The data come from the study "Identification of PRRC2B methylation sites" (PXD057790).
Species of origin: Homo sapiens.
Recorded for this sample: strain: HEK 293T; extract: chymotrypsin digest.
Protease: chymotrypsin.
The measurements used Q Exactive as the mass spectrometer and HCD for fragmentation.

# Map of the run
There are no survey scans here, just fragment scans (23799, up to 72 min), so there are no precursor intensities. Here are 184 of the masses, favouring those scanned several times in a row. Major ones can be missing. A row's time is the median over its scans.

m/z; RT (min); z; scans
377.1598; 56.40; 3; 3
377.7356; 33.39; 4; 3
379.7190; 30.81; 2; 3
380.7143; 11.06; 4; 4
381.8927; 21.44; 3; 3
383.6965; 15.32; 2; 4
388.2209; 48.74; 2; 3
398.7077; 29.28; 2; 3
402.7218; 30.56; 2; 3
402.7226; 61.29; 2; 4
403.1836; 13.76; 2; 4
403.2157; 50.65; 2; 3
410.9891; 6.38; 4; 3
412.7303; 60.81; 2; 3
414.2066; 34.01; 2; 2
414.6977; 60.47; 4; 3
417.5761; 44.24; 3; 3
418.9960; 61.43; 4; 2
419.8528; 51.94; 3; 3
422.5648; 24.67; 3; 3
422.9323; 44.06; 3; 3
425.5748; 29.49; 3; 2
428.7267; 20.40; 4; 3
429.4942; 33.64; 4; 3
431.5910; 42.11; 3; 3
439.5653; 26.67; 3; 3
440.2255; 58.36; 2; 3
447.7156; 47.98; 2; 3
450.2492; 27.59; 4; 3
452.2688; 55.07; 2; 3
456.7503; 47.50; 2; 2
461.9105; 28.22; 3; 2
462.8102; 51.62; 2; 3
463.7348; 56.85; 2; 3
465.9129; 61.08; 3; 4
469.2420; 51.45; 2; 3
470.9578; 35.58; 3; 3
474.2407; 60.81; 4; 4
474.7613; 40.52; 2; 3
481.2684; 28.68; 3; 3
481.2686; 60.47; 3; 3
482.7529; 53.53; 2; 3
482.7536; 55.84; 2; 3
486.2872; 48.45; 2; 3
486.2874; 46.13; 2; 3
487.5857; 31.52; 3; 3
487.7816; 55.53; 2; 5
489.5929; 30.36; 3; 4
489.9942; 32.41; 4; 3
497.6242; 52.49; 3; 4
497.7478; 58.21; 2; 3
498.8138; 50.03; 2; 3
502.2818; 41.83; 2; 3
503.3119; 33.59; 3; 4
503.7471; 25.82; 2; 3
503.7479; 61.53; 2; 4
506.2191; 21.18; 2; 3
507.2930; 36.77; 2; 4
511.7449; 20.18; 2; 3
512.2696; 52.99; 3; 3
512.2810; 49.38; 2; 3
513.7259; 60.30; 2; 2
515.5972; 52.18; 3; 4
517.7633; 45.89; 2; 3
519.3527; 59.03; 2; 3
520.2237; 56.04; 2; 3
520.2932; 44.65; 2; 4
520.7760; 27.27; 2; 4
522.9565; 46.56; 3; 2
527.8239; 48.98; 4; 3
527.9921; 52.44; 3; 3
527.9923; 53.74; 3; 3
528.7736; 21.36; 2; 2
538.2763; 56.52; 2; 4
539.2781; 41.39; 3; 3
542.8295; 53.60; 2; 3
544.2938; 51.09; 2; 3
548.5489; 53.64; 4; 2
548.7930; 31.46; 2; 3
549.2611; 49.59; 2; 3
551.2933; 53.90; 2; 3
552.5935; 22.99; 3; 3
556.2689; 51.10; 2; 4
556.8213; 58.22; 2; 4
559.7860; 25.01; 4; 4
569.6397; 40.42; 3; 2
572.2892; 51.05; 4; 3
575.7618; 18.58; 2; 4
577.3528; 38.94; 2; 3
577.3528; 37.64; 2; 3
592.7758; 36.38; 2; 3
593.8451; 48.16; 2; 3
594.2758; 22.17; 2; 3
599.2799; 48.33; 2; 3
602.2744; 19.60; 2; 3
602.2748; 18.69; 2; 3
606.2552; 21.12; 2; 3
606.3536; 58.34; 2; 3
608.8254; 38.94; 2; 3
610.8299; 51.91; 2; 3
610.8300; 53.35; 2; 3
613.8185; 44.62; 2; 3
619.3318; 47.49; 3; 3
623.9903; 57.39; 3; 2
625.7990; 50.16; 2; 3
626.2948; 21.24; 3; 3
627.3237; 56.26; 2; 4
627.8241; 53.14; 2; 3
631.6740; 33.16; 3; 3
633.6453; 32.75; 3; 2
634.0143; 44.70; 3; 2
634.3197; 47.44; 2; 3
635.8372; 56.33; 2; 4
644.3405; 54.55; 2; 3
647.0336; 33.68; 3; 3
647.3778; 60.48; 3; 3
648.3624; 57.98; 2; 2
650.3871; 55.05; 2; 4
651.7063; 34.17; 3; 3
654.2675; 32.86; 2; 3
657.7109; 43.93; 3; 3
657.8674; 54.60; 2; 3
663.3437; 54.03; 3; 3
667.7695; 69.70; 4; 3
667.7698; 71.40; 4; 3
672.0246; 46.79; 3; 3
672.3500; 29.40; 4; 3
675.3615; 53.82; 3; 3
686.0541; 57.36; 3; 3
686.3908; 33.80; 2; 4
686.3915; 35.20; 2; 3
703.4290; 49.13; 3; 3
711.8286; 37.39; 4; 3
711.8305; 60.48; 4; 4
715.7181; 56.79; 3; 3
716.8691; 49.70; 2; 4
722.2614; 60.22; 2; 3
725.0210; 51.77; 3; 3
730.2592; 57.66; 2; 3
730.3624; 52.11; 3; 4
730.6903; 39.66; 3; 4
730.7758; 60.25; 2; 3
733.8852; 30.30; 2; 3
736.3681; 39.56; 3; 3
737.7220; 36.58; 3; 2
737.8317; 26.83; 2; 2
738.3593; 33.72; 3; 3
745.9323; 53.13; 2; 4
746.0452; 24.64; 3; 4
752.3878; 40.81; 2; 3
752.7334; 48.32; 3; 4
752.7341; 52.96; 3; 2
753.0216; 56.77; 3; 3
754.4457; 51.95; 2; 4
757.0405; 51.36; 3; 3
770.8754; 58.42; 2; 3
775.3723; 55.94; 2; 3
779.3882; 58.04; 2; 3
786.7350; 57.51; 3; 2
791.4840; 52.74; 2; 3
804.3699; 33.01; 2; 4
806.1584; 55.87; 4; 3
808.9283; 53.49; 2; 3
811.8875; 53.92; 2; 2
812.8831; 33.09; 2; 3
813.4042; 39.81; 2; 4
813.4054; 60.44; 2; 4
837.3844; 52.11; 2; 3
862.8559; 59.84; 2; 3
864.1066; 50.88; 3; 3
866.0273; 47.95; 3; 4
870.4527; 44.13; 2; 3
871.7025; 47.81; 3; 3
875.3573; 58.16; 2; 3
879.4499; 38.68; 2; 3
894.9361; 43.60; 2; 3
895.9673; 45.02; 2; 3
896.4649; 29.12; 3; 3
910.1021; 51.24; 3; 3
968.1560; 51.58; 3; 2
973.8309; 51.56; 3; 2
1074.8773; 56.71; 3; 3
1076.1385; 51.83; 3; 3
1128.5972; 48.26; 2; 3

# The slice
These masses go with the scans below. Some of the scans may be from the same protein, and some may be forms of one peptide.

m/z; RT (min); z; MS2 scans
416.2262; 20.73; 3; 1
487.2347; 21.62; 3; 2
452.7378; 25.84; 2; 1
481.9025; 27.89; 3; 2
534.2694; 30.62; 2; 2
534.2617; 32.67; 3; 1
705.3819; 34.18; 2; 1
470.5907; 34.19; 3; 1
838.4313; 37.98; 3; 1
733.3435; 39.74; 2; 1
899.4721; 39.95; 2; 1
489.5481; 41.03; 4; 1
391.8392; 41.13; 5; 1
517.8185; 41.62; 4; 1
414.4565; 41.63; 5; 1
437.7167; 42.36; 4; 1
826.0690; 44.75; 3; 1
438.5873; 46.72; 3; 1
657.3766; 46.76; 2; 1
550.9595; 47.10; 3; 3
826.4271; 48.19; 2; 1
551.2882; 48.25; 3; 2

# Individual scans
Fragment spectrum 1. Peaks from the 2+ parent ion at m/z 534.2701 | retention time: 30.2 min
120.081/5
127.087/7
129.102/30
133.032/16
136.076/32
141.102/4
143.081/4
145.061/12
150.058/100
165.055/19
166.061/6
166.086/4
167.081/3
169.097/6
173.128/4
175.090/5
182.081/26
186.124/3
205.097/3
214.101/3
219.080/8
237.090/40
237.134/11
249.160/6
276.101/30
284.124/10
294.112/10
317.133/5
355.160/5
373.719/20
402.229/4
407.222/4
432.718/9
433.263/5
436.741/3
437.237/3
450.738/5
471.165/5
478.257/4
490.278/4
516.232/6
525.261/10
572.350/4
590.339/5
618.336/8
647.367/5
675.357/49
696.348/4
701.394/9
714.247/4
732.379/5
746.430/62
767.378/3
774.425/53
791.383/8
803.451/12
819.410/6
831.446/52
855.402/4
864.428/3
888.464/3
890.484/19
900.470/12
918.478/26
Identified fragments: y1 (150.058); y2 (237.090); y3 (294.112); y9 (791.383); b4 (490.278); b6 (618.336); b7 (675.357); b8 (774.425); b9 (831.446); b10 (918.478); y2-H2O (219.080); y3-H2O (276.101); b9-H2O++ (407.222); b10-H2O (900.470); b10-H2O++ (450.738); a2 (249.160); a6 (590.339); a7 (647.367); a8 (746.430); a9 (803.451); a10 (890.484); p-H2O++ (525.261); GS internal (145.061); Imm-Y (136.076)
Best match: YLRGGAGVGSM, probability 0.99

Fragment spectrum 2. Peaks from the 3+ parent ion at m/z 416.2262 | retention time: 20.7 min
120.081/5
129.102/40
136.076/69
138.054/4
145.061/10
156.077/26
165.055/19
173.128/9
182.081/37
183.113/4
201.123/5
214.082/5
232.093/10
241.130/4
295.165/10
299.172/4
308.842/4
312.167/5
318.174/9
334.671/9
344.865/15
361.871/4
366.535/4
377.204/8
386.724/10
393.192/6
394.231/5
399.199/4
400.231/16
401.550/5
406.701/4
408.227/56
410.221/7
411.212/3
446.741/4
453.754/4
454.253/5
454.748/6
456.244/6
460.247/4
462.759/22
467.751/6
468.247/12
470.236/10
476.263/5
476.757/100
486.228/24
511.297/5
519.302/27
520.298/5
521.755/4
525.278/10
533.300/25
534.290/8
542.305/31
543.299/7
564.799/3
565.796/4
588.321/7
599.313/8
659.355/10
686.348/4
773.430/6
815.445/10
Identified fragments: y1 (182.081); y2 (295.165); b4 (400.231); b8 (815.445); b8++ (408.227); b9++ (476.757); b10++ (533.300); y10-NH3++ (564.799); b2-NH3 (241.130); b3-NH3 (312.167); b5-NH3 (470.236); b9-H2O++ (467.751); b9-NH3++ (468.247); p-H2O+++ (410.221); Imm-Y (136.076)
Best match: TRAASTARHLY, probability 0.99

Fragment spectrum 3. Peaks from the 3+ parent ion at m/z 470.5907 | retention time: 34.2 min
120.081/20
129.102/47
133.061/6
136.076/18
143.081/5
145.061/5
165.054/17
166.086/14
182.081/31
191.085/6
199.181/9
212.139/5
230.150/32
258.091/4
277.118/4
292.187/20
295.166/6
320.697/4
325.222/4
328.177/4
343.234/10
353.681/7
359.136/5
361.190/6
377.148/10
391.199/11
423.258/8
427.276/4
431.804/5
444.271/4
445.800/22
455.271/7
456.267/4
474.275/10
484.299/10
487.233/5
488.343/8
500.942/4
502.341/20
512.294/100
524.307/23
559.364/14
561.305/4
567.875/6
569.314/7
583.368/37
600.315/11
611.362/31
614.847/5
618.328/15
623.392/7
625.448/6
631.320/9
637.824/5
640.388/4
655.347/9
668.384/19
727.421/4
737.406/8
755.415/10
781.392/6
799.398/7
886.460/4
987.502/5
Identified fragments: y1 (182.081); y2 (295.166); y3 (423.258); y4 (524.307); y5 (655.347); y5++ (328.177); y7 (799.398); b5 (455.271); b6 (512.294); b7 (611.362); b8 (668.384); b9 (755.415); b10 (886.460); b11 (987.502); b13++ (614.847); y7-H2O (781.392); y7-H2O++ (391.199); b9-H2O (737.406); a5 (427.276); a6 (484.299); a7 (583.368); a8 (640.388); a9 (727.421); GS internal (145.061); TK-H2O internal (212.139); TK internal (230.150); TKI-H2O internal (325.222); TKI internal (343.234); MTK internal (361.190); GSMT internal (377.148); MTKI internal (474.275); Imm-Y (136.076)
Best match: LRGGAGVGSMTKIY, probability 0.99

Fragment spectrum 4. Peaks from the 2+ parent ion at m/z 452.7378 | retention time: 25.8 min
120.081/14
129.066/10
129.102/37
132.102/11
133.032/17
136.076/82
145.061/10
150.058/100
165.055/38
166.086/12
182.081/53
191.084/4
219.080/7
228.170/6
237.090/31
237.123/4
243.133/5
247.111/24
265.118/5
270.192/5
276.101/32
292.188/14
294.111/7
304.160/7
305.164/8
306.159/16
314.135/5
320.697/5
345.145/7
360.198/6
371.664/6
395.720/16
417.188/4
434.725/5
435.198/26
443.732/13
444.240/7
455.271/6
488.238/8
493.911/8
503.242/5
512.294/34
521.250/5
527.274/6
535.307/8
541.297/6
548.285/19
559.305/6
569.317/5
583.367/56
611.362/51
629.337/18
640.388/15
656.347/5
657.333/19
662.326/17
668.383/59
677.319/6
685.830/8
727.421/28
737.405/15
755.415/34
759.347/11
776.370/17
Relative to scan 1, the neutral mass is about 163.06 Da lighter. Recurring here: that scan's y1, y2 and y3. Moved by the same mass: scan 1's b6 to 455.271 (b5 here), b7 to 512.294 (b6 here), b8 to 611.362 (b7 here), b9 to 668.383 (b8 here), b10 to 755.415 (b9 here).
Identified fragments: y1 (150.058); y2 (237.090); y3 (294.111); b2 (270.192); b5 (455.271); b6 (512.294); b7 (611.362); b8 (668.383); b9 (755.415); y2-H2O (219.080); y3-H2O (276.101); b9-H2O (737.405); a7 (583.367); a8 (640.388); a9 (727.421); p-H2O++ (443.732)
Best match: LRGGAGVGSM, probability 0.99

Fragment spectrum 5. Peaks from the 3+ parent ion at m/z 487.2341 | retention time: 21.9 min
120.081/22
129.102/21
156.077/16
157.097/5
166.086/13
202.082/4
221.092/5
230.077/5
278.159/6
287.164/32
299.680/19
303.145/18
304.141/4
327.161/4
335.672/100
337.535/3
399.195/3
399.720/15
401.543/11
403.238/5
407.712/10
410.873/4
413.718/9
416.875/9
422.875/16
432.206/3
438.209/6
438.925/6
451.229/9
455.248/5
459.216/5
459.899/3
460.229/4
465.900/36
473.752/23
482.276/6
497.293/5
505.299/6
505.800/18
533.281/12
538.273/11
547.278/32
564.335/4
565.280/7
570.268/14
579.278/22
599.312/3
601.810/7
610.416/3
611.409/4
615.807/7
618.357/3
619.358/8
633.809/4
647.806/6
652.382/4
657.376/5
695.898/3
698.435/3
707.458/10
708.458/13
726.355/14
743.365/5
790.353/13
Identified fragments: y1 (166.086); y2 (303.145); y7 (790.353); b5++ (278.159); b6++ (335.672); b8++ (413.718); b11++ (579.278); b12++ (647.806); y7-CH4SO (726.355); b6-NH3++ (327.161); b11-H2O++ (570.268); p-CH4SO+++ (465.900); Imm-F (120.081)
Best match: GGRQRN(+0.98)GVM(+15.99)PSHF, probability 0.80

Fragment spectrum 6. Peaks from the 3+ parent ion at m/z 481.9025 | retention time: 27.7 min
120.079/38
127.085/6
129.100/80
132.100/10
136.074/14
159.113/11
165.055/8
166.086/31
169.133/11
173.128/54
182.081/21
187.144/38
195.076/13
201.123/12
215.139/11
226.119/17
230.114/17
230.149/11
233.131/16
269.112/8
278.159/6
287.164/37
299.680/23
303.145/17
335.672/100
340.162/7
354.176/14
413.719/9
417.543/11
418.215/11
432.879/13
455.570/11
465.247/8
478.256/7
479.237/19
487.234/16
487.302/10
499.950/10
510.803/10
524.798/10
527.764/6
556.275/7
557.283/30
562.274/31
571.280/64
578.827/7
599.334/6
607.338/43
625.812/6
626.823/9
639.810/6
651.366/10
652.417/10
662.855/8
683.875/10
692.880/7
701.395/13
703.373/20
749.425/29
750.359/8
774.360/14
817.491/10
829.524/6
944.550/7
Identified fragments: y1 (166.086); y2 (303.145); y4 (487.234); y7 (774.360); b5++ (278.159); b6++ (335.672); b8++ (413.719); b9++ (479.237); b10++ (527.764); b11++ (571.280); b12++ (639.810); b11-H2O++ (562.274); Imm-F (120.079)
Best match: GGRQRN(+0.98)GVMPSHF, probability 0.98

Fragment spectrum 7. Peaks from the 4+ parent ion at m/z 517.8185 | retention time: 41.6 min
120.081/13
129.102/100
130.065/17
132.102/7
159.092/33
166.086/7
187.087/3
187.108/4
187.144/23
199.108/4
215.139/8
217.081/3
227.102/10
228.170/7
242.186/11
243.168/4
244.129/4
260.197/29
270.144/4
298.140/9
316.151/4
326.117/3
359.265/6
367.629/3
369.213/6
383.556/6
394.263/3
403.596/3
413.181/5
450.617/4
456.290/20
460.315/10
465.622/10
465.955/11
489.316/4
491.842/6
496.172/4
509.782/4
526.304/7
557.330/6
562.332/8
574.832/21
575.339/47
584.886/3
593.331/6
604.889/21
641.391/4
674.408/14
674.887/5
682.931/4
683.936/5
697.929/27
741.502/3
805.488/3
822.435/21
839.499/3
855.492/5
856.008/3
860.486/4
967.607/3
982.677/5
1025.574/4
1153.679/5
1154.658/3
Identified fragments: y1 (132.102); y2 (260.197); y3 (359.265); y4 (460.315); y5 (575.339); y6 (674.408); y7 (860.486); y10++ (593.331); b2 (242.186); b9 (982.677); b9++ (491.842); b11++ (604.889); b11+++ (403.596); b12++ (697.929); b12+++ (465.622); y2-NH3 (243.168); y5-H2O (557.330); VDT-H2O internal (298.140); VDT internal (316.151); PEW internal (413.181); Imm-W (159.092); b12+++ isotope (465.955)
Best match: LKKSGKLKVPEWVDTVKL, probability 0.99

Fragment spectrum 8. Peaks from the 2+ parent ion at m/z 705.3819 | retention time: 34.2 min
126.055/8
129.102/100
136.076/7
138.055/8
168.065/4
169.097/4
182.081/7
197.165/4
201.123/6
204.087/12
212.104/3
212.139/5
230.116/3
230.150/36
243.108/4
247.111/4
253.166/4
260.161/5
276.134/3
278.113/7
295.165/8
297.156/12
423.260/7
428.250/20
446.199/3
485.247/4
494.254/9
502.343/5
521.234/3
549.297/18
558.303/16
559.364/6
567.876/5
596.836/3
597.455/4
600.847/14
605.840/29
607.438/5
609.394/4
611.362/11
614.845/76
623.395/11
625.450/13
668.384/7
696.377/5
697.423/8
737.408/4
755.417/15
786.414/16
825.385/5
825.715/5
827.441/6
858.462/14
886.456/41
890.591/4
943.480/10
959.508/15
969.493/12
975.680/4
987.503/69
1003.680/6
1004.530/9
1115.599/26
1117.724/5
Same neutral mass as scan 3, at another charge and at about the same time. Recurring here: scan 3's b8, b9, b10, b11, b13++, y1, y2 and y3.
Identified fragments: y1 (182.081); y2 (295.165); y3 (423.260); b7 (611.362); b8 (668.384); b9 (755.417); b10 (886.456); b11 (987.503); b11++ (494.254); b12 (1115.599); b12++ (558.303); b13++ (614.845); b2-NH3 (253.166); b9-H2O (737.408); b11-H2O (969.493); b11-H2O++ (485.247); b12-H2O++ (549.297); b13-H2O++ (605.840); a10 (858.462); a11 (959.508); p-H2O++ (696.377); TK-H2O internal (212.139); TK internal (230.150); GGAG internal (243.108); Imm-Y (136.076)
Best match: LRGGAGVGSMTKIY, probability 0.99
Further peaks fit a co-eluting peptide: KRLKVPPAINQF/2 at m/z 705.93, with b5 (625.450); y7 (786.414); b8 (890.591); b9 (1003.680); b10 (1117.724)

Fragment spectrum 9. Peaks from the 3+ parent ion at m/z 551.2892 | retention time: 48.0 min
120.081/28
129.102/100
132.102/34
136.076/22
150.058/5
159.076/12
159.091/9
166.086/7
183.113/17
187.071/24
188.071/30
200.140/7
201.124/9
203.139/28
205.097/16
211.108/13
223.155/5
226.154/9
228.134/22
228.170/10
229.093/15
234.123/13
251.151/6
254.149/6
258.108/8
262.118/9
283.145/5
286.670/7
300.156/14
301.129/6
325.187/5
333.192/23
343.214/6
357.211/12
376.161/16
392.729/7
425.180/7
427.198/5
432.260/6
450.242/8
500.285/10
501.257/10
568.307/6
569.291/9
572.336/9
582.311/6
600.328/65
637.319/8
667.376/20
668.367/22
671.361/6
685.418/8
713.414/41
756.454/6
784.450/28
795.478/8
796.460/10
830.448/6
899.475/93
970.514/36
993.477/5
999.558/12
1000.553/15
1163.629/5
Identified fragments: y1 (205.097); y2 (333.192); y3 (432.260); y8 (999.558); y8++ (500.285); b2 (228.134); b2-NH3 (211.108); a2 (200.140); Imm-F (120.081); Imm-Y (136.076); Imm-W (159.091); y8 isotope (1000.553)
Best match: LNN(+0.98)FYPKDINVKW, probability 0.60; else LNNFYPKDIN(+0.98)VKW, probability 0.15
Localization is not certain.

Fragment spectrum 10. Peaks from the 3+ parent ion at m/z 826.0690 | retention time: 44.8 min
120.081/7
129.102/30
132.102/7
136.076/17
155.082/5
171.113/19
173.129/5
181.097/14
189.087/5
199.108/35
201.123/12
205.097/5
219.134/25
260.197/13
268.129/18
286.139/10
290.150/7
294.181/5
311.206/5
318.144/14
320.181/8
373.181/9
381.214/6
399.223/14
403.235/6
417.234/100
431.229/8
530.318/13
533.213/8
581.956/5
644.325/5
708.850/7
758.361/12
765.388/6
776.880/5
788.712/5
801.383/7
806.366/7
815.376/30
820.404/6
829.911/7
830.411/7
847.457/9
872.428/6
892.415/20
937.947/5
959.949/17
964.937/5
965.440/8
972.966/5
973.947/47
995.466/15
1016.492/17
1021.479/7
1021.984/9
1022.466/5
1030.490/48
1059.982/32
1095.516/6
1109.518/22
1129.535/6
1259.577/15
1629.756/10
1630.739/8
Identified fragments: y1 (132.102); y2 (219.134); y3 (320.181); y4 (417.234); y5 (530.318); y8 (847.457); b3 (373.181); b4 (533.213); b6 (758.361); b15 (1629.756); b15++ (815.376); b17++ (892.415); b18++ (973.947); b19++ (1030.490); b21++ (1129.535); y2-H2O (201.123); y4-H2O (399.223); b9-H2O (995.466); b15-H2O++ (806.366); b18-H2O++ (964.937); b18-NH3++ (965.440); b19-H2O++ (1021.479); b19-NH3++ (1021.984); a2 (189.087); PG internal (155.082); IG internal (171.113); PT-H2O internal (181.097); PT internal (199.108); PTS-H2O internal (268.129); PTS internal (286.139); PGY internal (318.144); PGYL internal (431.229); Imm-Y (136.076)
Best match: DTRC(+57.02)PKPASQIGC(+57.02)SAPGYLPTSL, probability 0.90

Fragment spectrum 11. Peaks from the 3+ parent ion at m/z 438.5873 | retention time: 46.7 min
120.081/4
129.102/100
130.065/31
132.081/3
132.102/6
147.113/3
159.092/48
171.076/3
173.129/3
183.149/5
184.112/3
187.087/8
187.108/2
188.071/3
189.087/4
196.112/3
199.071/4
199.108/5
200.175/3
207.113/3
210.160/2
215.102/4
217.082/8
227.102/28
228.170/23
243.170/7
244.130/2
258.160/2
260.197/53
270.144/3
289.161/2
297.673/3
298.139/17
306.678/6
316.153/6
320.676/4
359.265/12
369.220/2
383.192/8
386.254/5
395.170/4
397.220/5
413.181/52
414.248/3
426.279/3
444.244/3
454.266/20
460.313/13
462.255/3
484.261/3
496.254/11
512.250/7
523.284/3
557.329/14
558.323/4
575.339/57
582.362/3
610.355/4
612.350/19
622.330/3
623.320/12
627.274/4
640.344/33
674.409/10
Relative to scan 7, the neutral mass is about 754.50 Da lighter. Recurring here: scan 7's y1, y2, y3, y4, y5 and y6. Shifted by that mass, divided by the ion's charge: that scan's b9 to 228.170 (b2 here), b12++ to 320.676 (b5++ here).
Identified fragments: y1 (132.102); y2 (260.197); y3 (359.265); y4 (460.313); y5 (575.339); y6 (674.409); b2 (228.170); b4 (454.266); b5 (640.344); b5++ (320.676); y2-NH3 (243.170); y5-H2O (557.329); b2-H2O (210.160); b5-H2O (622.330); b5-NH3 (623.320); a2 (200.175); a5 (612.350); VD-CO internal (187.108); DT-CO internal (189.087); DT-H2O internal (199.071); PE-CO internal (199.108); VD internal (215.102); DT internal (217.082); PE internal (227.102); VDT-H2O internal (298.139); VDT internal (316.153); PEW-H2O internal (395.170); PEW internal (413.181); DTVK internal (444.244); VPEW internal (512.250); PEWVD internal (627.274); Imm-W (159.092)
Best match: KVPEWVDTVKL, probability 0.99

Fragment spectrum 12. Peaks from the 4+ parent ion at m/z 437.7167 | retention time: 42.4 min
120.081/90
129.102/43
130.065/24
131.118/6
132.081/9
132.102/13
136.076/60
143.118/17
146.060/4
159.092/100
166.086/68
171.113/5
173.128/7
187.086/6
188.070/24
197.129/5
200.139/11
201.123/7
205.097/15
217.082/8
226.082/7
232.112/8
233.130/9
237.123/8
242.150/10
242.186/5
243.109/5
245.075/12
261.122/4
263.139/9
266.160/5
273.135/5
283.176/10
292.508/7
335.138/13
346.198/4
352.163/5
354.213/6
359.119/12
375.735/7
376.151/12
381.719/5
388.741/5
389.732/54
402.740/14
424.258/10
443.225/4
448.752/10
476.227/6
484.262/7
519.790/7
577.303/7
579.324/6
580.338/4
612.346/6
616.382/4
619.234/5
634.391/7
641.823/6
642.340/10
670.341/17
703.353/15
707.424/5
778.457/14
Identified fragments: y1 (166.086); y2 (352.163); b2 (200.139); b6 (707.424); b6++ (354.213); b7 (778.457); b7++ (389.732); b8+++ (292.508); b9++ (519.790); b10++ (577.303); b11++ (641.823); DE-CO internal (217.082); PY-CO internal (233.130); DE internal (245.075); PY internal (261.122); KH internal (266.160); DEN internal (359.119); PYD internal (376.151); PYDEN internal (619.234); Imm-F (120.081); Imm-Y (136.076); Imm-W (159.092)
Best match: AKHKELAPYDENWF, probability 0.99

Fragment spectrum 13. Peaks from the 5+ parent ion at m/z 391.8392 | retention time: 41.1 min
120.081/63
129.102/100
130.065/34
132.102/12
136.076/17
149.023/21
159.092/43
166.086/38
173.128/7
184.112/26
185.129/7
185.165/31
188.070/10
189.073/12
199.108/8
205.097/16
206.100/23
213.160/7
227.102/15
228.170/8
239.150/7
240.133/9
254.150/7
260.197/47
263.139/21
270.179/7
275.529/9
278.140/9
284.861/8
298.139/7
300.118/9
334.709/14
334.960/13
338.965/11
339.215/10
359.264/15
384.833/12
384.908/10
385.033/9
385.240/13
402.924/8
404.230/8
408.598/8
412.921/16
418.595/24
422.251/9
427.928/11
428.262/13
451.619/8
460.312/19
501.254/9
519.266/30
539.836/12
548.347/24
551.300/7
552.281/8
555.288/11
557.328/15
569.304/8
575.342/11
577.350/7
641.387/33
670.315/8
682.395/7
Compared with scan 7, this peptide measures about 113.09 Da lighter. The peaks in common include that scan's y1, y2, y3, y4 and y5. Shifted by that mass, divided by the ion's charge: that scan's b11++ to 548.347 (b10++ here), b12++ to 641.387 (b11++ here), b12+++ to 427.928 (b11+++ here).
Identified fragments: y1 (132.102); y2 (260.197); y3 (359.264); y4 (460.312); y5 (575.342); b2++ (129.102); b10++ (548.347); b11++ (641.387); b11+++ (427.928); y5-H2O (557.328); b10-NH3++ (539.836); Imm-W (159.092); b11+++ isotope (428.262)
Best match: KKSGKLKVPEWVDTVKL, probability 0.99

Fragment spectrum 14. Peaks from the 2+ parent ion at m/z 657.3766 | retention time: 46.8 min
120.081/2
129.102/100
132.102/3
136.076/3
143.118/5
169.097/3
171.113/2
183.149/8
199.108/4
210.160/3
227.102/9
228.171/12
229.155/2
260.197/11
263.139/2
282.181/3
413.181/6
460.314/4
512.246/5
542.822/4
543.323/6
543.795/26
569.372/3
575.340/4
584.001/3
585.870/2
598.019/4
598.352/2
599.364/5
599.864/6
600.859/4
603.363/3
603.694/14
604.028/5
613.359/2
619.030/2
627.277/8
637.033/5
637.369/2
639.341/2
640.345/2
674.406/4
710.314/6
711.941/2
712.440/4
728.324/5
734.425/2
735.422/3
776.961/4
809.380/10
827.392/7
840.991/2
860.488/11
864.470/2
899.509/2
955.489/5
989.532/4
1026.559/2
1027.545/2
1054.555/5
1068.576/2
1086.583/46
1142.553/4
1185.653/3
The same neutral mass as scan 11, in a different charge state and at about the same time. The peaks in common include that scan's b2, b5, y1, y2, y4, y5 and y6.
Identified fragments: y1 (132.102); y2 (260.197); y4 (460.314); y5 (575.340); y6 (674.406); y7 (860.488); y8 (989.532); y9 (1086.583); y9++ (543.795); y10 (1185.653); b2 (228.171); b5 (640.345); b8 (955.489); b9 (1054.555); y9-H2O (1068.576); b2-H2O (210.160); a9 (1026.559); PEW internal (413.181); PEWVD internal (627.277); PEWVDT internal (728.324)
Best match: KVPEWVDTVKL, probability 0.99

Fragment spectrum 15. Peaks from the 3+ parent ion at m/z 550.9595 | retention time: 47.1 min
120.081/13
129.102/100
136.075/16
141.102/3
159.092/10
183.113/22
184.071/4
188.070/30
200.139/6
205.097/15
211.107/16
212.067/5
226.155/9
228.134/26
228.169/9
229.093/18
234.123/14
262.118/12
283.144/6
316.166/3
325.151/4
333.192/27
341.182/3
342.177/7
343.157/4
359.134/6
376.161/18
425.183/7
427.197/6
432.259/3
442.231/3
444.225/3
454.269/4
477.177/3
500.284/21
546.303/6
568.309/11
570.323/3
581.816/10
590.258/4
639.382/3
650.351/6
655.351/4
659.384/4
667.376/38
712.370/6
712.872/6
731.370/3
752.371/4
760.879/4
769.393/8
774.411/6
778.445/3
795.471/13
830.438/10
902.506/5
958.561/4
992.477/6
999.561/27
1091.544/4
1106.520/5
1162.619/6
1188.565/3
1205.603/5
Identified fragments: y1 (205.097); y2 (333.192); y3 (432.259); y4 (546.303); y5 (659.384); y6 (774.411); y7 (902.506); y8 (999.561); y8++ (500.284); y9 (1162.619); y9++ (581.816); y10++ (655.351); y11++ (712.370); y12++ (769.393); b2 (228.134); b3 (342.177); b8 (992.477); y2-NH3 (316.166); y12-NH3++ (760.879); b2-NH3 (211.107); b3-NH3 (325.151); a2 (200.139); PKD internal (341.182); NNF internal (376.161); NFY internal (425.183); DINV internal (442.231); PKDI internal (454.269); PKDIN internal (568.309); PKDINV internal (667.376); Imm-F (120.081); Imm-Y (136.075); Imm-W (159.092); y11++ isotope (712.872)
Best match: LNNFYPKDINVKW, probability 0.99

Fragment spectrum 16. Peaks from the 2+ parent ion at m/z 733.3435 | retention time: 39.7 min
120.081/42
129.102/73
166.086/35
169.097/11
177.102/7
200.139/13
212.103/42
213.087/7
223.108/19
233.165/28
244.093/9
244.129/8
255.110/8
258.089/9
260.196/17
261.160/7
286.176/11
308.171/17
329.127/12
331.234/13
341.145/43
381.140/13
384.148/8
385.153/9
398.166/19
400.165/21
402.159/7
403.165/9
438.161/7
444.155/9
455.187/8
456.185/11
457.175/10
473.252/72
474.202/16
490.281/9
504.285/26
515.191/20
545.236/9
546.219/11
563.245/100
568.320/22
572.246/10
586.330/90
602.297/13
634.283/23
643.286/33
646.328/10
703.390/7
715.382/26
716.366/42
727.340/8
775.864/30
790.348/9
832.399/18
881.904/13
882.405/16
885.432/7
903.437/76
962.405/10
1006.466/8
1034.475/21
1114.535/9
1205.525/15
Identified fragments: y1 (166.086); y2 (223.108); y5 (563.245); y6 (634.283); y9 (962.405); y11 (1205.525); b2 (261.160); b4 (504.285); b7 (832.399); b8 (903.437); b10 (1114.535); y5-H2O (545.236); y5-NH3 (546.219); b8-H2O (885.432); a2 (233.165); PC(+57.02)A internal (329.127); PNE internal (341.145); PNEG internal (398.166); PC(+57.02)AA internal (400.165); DPC(+57.02)A internal (444.155); Imm-F (120.081)
Best match: LFKDPC(+57.02)AAPNEGF, probability 0.99

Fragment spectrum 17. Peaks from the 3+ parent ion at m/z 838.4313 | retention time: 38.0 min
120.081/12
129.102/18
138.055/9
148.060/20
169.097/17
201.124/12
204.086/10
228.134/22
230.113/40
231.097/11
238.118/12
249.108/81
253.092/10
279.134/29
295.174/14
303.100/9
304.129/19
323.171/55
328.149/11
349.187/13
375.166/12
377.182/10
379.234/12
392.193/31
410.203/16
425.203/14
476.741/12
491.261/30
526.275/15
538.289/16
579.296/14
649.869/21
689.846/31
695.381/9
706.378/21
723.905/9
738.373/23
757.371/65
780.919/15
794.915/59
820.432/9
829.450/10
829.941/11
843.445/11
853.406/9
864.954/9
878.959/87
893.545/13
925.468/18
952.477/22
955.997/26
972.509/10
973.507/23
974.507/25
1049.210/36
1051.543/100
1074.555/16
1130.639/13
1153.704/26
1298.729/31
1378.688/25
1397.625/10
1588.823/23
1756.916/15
Identified fragments: y1 (148.060); y2 (249.108); y8 (757.371); y10 (925.468); b2 (253.092); b7 (853.406); b8 (952.477); b8++ (476.741); b9 (1051.543); b9++ (526.275); b12 (1378.688); b12++ (689.846); b13++ (738.373); b14 (1588.823); b14++ (794.915); b15++ (843.445); b16 (1756.916); b16++ (878.959); b18++ (955.997); y2-H2O (231.097); b21-H2O++ (1074.555); PA internal (169.097); VT internal (201.124); QV internal (228.134); PAPG internal (323.171); PTE internal (328.149); PLPA internal (379.234); PGPAS internal (410.203); PTEP internal (425.203); PAPGPA internal (491.261); PTEPL internal (538.289)
Best match: DHQVVHHVVPTEPLPAPGPASVTE, probability 0.99

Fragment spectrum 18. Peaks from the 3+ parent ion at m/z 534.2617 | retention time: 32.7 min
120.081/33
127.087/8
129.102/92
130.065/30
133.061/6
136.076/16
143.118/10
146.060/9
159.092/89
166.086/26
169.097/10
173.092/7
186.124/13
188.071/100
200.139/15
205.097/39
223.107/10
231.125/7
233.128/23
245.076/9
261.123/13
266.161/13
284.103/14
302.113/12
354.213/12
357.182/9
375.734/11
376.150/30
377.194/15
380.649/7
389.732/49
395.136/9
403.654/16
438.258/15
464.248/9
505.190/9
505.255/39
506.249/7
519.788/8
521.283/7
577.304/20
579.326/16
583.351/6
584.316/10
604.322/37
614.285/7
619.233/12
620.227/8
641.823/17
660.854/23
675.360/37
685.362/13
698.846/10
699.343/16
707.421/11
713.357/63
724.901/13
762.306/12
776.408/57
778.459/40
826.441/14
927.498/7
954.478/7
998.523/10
Against scan 12, this peptide measures about 147.07 Da lighter. Shared peaks include scan 12's b2, b6, b6++, b7, b7++, b9++, b10++ and b11++.
Identified fragments: y1 (205.097); b2 (200.139); b6 (707.421); b6++ (354.213); b7 (778.459); b7++ (389.732); b8++ (438.258); b9++ (519.788); b10++ (577.304); b11++ (641.823); b12++ (698.846); y2-NH3 (302.113); PYD internal (376.150); PYDE internal (505.190); PYDEN internal (619.233); Imm-Y (136.076); Imm-W (159.092)
Best match: AKHKELAPYDENW, probability 0.99

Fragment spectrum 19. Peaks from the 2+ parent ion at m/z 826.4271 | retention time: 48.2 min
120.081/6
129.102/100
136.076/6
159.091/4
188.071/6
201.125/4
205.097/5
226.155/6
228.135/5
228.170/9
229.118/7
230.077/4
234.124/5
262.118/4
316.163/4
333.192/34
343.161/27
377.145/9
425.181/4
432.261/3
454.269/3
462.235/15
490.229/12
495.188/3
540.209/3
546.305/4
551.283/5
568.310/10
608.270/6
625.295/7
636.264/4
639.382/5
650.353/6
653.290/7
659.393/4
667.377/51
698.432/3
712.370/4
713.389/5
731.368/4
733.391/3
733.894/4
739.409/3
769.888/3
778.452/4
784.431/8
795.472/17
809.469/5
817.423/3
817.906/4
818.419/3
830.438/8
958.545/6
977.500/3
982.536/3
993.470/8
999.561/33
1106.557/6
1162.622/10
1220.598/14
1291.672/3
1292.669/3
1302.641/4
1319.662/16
Relative to scan 15, this peptide measures about 0.98 Da heavier. Shared peaks include scan 15's y1, y2, y3, y4, y5, y8, y9 and y11++. Moved by the same mass, divided by the ion's charge: that scan's b2 to 229.118, b3 to 343.161, b8 to 993.470, y12++ to 769.888.
Identified fragments: y1 (205.097); y2 (333.192); y3 (432.261); y4 (546.305); y5 (659.393); y8 (999.561); y9 (1162.622); y11++ (712.370); y12++ (769.888); b2 (229.118); b3 (343.161); b4 (490.229); b5 (653.290); b8 (993.470); b9 (1106.557); b10 (1220.598); b11 (1319.662); y2-NH3 (316.163); y8-NH3 (982.536); y10-H2O (1291.672); y10-NH3 (1292.669); b5-NH3 (636.264); b11-NH3 (1302.641); a2 (201.125); a4 (462.235); a5 (625.295); p-H2O++ (817.423); p-NH3++ (817.906); PK internal (226.155); IN internal (228.135); VK internal (228.170); N(+0.98)N internal (230.077); NF-CO internal (234.124); NF internal (262.118); N(+0.98)NF internal (377.145); NFY internal (425.181); PKDI internal (454.269); N(+0.98)NFY internal (540.209); PKDIN internal (568.310); PKDINV internal (667.377); Imm-F (120.081); Imm-Y (136.076); Imm-W (159.091)
Best match: LN(+0.98)NFYPKDINVKW, probability 0.85; else LNN(+0.98)FYPKDINVKW, probability 0.10
Localization is not certain.

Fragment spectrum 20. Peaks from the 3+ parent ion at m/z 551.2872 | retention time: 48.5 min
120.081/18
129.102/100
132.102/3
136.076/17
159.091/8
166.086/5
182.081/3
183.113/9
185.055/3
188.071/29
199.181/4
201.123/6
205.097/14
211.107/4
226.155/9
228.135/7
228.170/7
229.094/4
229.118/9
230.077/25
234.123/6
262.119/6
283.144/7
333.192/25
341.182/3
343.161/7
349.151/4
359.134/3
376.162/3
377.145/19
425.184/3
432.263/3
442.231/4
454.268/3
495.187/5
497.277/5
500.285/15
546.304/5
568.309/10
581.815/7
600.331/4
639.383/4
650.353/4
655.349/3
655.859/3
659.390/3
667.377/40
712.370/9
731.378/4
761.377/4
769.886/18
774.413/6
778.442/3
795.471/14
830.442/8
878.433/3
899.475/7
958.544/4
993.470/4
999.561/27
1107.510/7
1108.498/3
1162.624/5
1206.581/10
The same neutral mass as scan 19, in a different charge state and at about the same time. Shared peaks include scan 19's y2, y3, y4, y5, y8, y9, y11++ and y12++.
Identified fragments: y1 (205.097); y2 (333.192); y3 (432.263); y4 (546.304); y5 (659.390); y6 (774.413); y8 (999.561); y8++ (500.285); y9 (1162.624); y9++ (581.815); y10++ (655.349); y11++ (712.370); y12++ (769.886); b2 (229.118); b3 (343.161); b7 (878.433); b8 (993.470); y12-NH3++ (761.377); b2-H2O (211.107); a2 (201.123); PKD internal (341.182); N(+0.98)NF internal (377.145); NFY internal (425.184); DINV internal (442.231); PKDI internal (454.268); PKDIN internal (568.309); PKDINV internal (667.377); Imm-F (120.081); Imm-Y (136.076); Imm-W (159.091)
Best match: LN(+0.98)NFYPKDINVKW, probability 0.75; else LNN(+0.98)FYPKDINVKW, probability 0.25
Localization is not certain.

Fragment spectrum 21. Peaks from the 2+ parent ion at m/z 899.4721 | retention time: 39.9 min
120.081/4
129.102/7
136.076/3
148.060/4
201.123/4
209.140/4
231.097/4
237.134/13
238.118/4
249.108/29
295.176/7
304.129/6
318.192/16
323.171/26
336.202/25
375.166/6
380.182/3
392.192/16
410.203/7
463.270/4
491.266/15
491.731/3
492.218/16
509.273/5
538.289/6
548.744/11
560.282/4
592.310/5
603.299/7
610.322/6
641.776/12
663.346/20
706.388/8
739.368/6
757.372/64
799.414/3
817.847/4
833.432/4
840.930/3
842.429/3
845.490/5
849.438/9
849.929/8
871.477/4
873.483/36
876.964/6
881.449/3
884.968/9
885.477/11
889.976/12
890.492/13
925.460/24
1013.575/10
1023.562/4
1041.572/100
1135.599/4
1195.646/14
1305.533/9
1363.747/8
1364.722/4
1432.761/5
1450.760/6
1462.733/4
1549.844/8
Relative to scan 17, this peptide measures about 715.34 Da lighter. Shared peaks include scan 17's y1, y2, y8 and y10. Shifted by that mass: scan 17's b8 to 237.134 (b2 here), b9 to 336.202 (b3 here), b12 to 663.346 (b6 here), b14 to 873.483 (b8 here), b16 to 1041.572 (b10 here).
Identified fragments: y1 (148.060); y2 (249.108); y6 (603.299); y8 (757.372); y10 (925.460); y12 (1135.599); y15 (1462.733); b2 (237.134); b3 (336.202); b6 (663.346); b8 (873.483); b10 (1041.572); b12 (1195.646); b14 (1363.747); b15 (1450.760); b16 (1549.844); y2-H2O (231.097); y8-H2O (739.368); b3-H2O (318.192); b10-H2O (1023.562); b15-H2O (1432.761); a2 (209.140); a8 (845.490); a10 (1013.575); VT internal (201.123); PAPG internal (323.171); PGPAS internal (410.203); PGPASV internal (509.273); PTEPL internal (538.289)
Best match: HVVPTEPLPAPGPASVTE, probability 0.99

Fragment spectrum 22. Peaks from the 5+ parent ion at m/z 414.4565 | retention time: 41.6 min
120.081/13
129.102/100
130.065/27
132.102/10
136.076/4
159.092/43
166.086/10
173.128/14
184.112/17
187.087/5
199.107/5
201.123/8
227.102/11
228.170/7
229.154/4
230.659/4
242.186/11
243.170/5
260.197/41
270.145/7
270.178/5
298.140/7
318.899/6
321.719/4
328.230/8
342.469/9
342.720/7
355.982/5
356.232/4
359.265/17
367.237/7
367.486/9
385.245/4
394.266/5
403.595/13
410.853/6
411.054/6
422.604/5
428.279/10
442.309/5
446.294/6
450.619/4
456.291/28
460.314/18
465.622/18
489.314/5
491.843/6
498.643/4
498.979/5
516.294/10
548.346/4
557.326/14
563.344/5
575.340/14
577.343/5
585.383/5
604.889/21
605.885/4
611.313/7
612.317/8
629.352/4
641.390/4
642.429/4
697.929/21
Same neutral mass as scan 7, at another charge and at about the same time. Recurring here: that scan's b11+++, b12++, b12+++, y1, y2, y3, y4 and y5.
Identified fragments: y1 (132.102); y2 (260.197); y3 (359.265); y4 (460.314); y4++ (230.659); y5 (575.340); b2 (242.186); b6 (642.429); b6++ (321.719); b8++ (442.309); b9++ (491.843); b9+++ (328.230); b11++ (604.889); b11+++ (403.595); b12++ (697.929); b12+++ (465.622); b13+++ (498.643); y2-NH3 (243.170); y5-H2O (557.326); p-H2O^5 (410.853); p-NH3^5 (411.054); TV-CO internal (173.128); PE-CO internal (199.107); TV internal (201.123); PE internal (227.102); KV internal (228.170); Imm-W (159.092); b13+++ isotope (498.979)
Best match: LKKSGKLKVPEWVDTVKL, probability 0.99

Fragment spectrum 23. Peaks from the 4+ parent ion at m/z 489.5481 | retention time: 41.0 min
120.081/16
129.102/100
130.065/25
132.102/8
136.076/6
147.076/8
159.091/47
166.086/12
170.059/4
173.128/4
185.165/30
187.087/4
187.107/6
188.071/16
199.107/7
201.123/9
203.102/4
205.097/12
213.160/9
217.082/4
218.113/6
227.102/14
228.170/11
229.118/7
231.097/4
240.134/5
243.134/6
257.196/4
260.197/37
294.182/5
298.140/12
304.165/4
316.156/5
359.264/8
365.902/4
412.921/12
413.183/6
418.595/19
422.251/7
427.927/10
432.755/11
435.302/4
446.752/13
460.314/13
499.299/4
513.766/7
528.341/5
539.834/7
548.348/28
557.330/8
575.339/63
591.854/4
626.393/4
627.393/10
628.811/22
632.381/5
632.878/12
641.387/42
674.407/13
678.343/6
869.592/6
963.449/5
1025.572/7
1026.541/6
The same neutral mass as scan 13, at another charge and at about the same time. Recurring here: that scan's b10++, b11++, b11+++, y1, y2, y3, y4 and y5.
Identified fragments: y1 (132.102); y2 (260.197); y3 (359.264); y4 (460.314); y5 (575.339); y6 (674.407); b2 (257.196); b2++ (129.102); b8 (869.592); b8++ (435.302); b10++ (548.348); b10+++ (365.902); b11++ (641.387); b11+++ (427.927); y5-H2O (557.330); b10-NH3++ (539.834); b11-H2O++ (632.381); b11-NH3++ (632.878); TV-CO internal (173.128); PE-CO internal (199.107); TV internal (201.123); DT internal (217.082); PE internal (227.102); KV internal (228.170); PEW internal (413.183); Imm-W (159.091)
Best match: KKSGKLKVPEWVDTVKL, probability 0.99

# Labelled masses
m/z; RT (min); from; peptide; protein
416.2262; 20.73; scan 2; TRAASTARHLY; RPS19
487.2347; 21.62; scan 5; GGRQRN(+0.98)GVM(+15.99)PSHF (uncertain); RPS19, if the peptide is right
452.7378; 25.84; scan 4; LRGGAGVGSM; RPS19
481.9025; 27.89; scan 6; GGRQRN(+0.98)GVMPSHF; RPS19
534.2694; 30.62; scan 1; YLRGGAGVGSM; RPS19
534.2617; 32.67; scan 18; AKHKELAPYDENW; RPS19
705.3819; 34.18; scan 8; LRGGAGVGSMTKIY; RPS19
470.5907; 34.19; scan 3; LRGGAGVGSMTKIY; RPS19
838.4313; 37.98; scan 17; DHQVVHHVVPTEPLPAPGPASVTE; WDR77
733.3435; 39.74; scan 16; LFKDPC(+57.02)AAPNEGF; WDR77
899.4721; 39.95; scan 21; HVVPTEPLPAPGPASVTE; WDR77
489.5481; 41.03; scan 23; KKSGKLKVPEWVDTVKL; RPS19
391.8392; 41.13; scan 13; KKSGKLKVPEWVDTVKL; RPS19
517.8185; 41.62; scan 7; LKKSGKLKVPEWVDTVKL; RPS19
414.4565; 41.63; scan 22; LKKSGKLKVPEWVDTVKL; RPS19
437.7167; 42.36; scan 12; AKHKELAPYDENWF; RPS19
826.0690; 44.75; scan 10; DTRC(+57.02)PKPASQIGC(+57.02)SAPGYLPTSL; WDR77
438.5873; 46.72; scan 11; KVPEWVDTVKL; RPS19
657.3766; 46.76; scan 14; KVPEWVDTVKL; RPS19
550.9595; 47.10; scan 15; LNNFYPKDINVKW; -
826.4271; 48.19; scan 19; LN(+0.98)NFYPKDINVKW (site uncertain); -
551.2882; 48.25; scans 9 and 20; LN(+0.98)NFYPKDINVKW (site uncertain); -

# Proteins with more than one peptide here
- Scans 1, 2, 3, 4, 6, 7, 8, 11, 12, 13, 14, 18, 22 and 23: 10 peptides of Small ribosomal subunit protein eS19 (RPS19, P39019). These scans cover residues 22-53 and 55-92 of its 145 residues. Scan 5 may belong here too.
- Scans 10, 16, 17 and 21: 4 peptides of Methylosome protein WDR77 (WDR77, Q9BQA1). These scans cover residues 60-72, 196-218 and 319-342 of its 342 residues.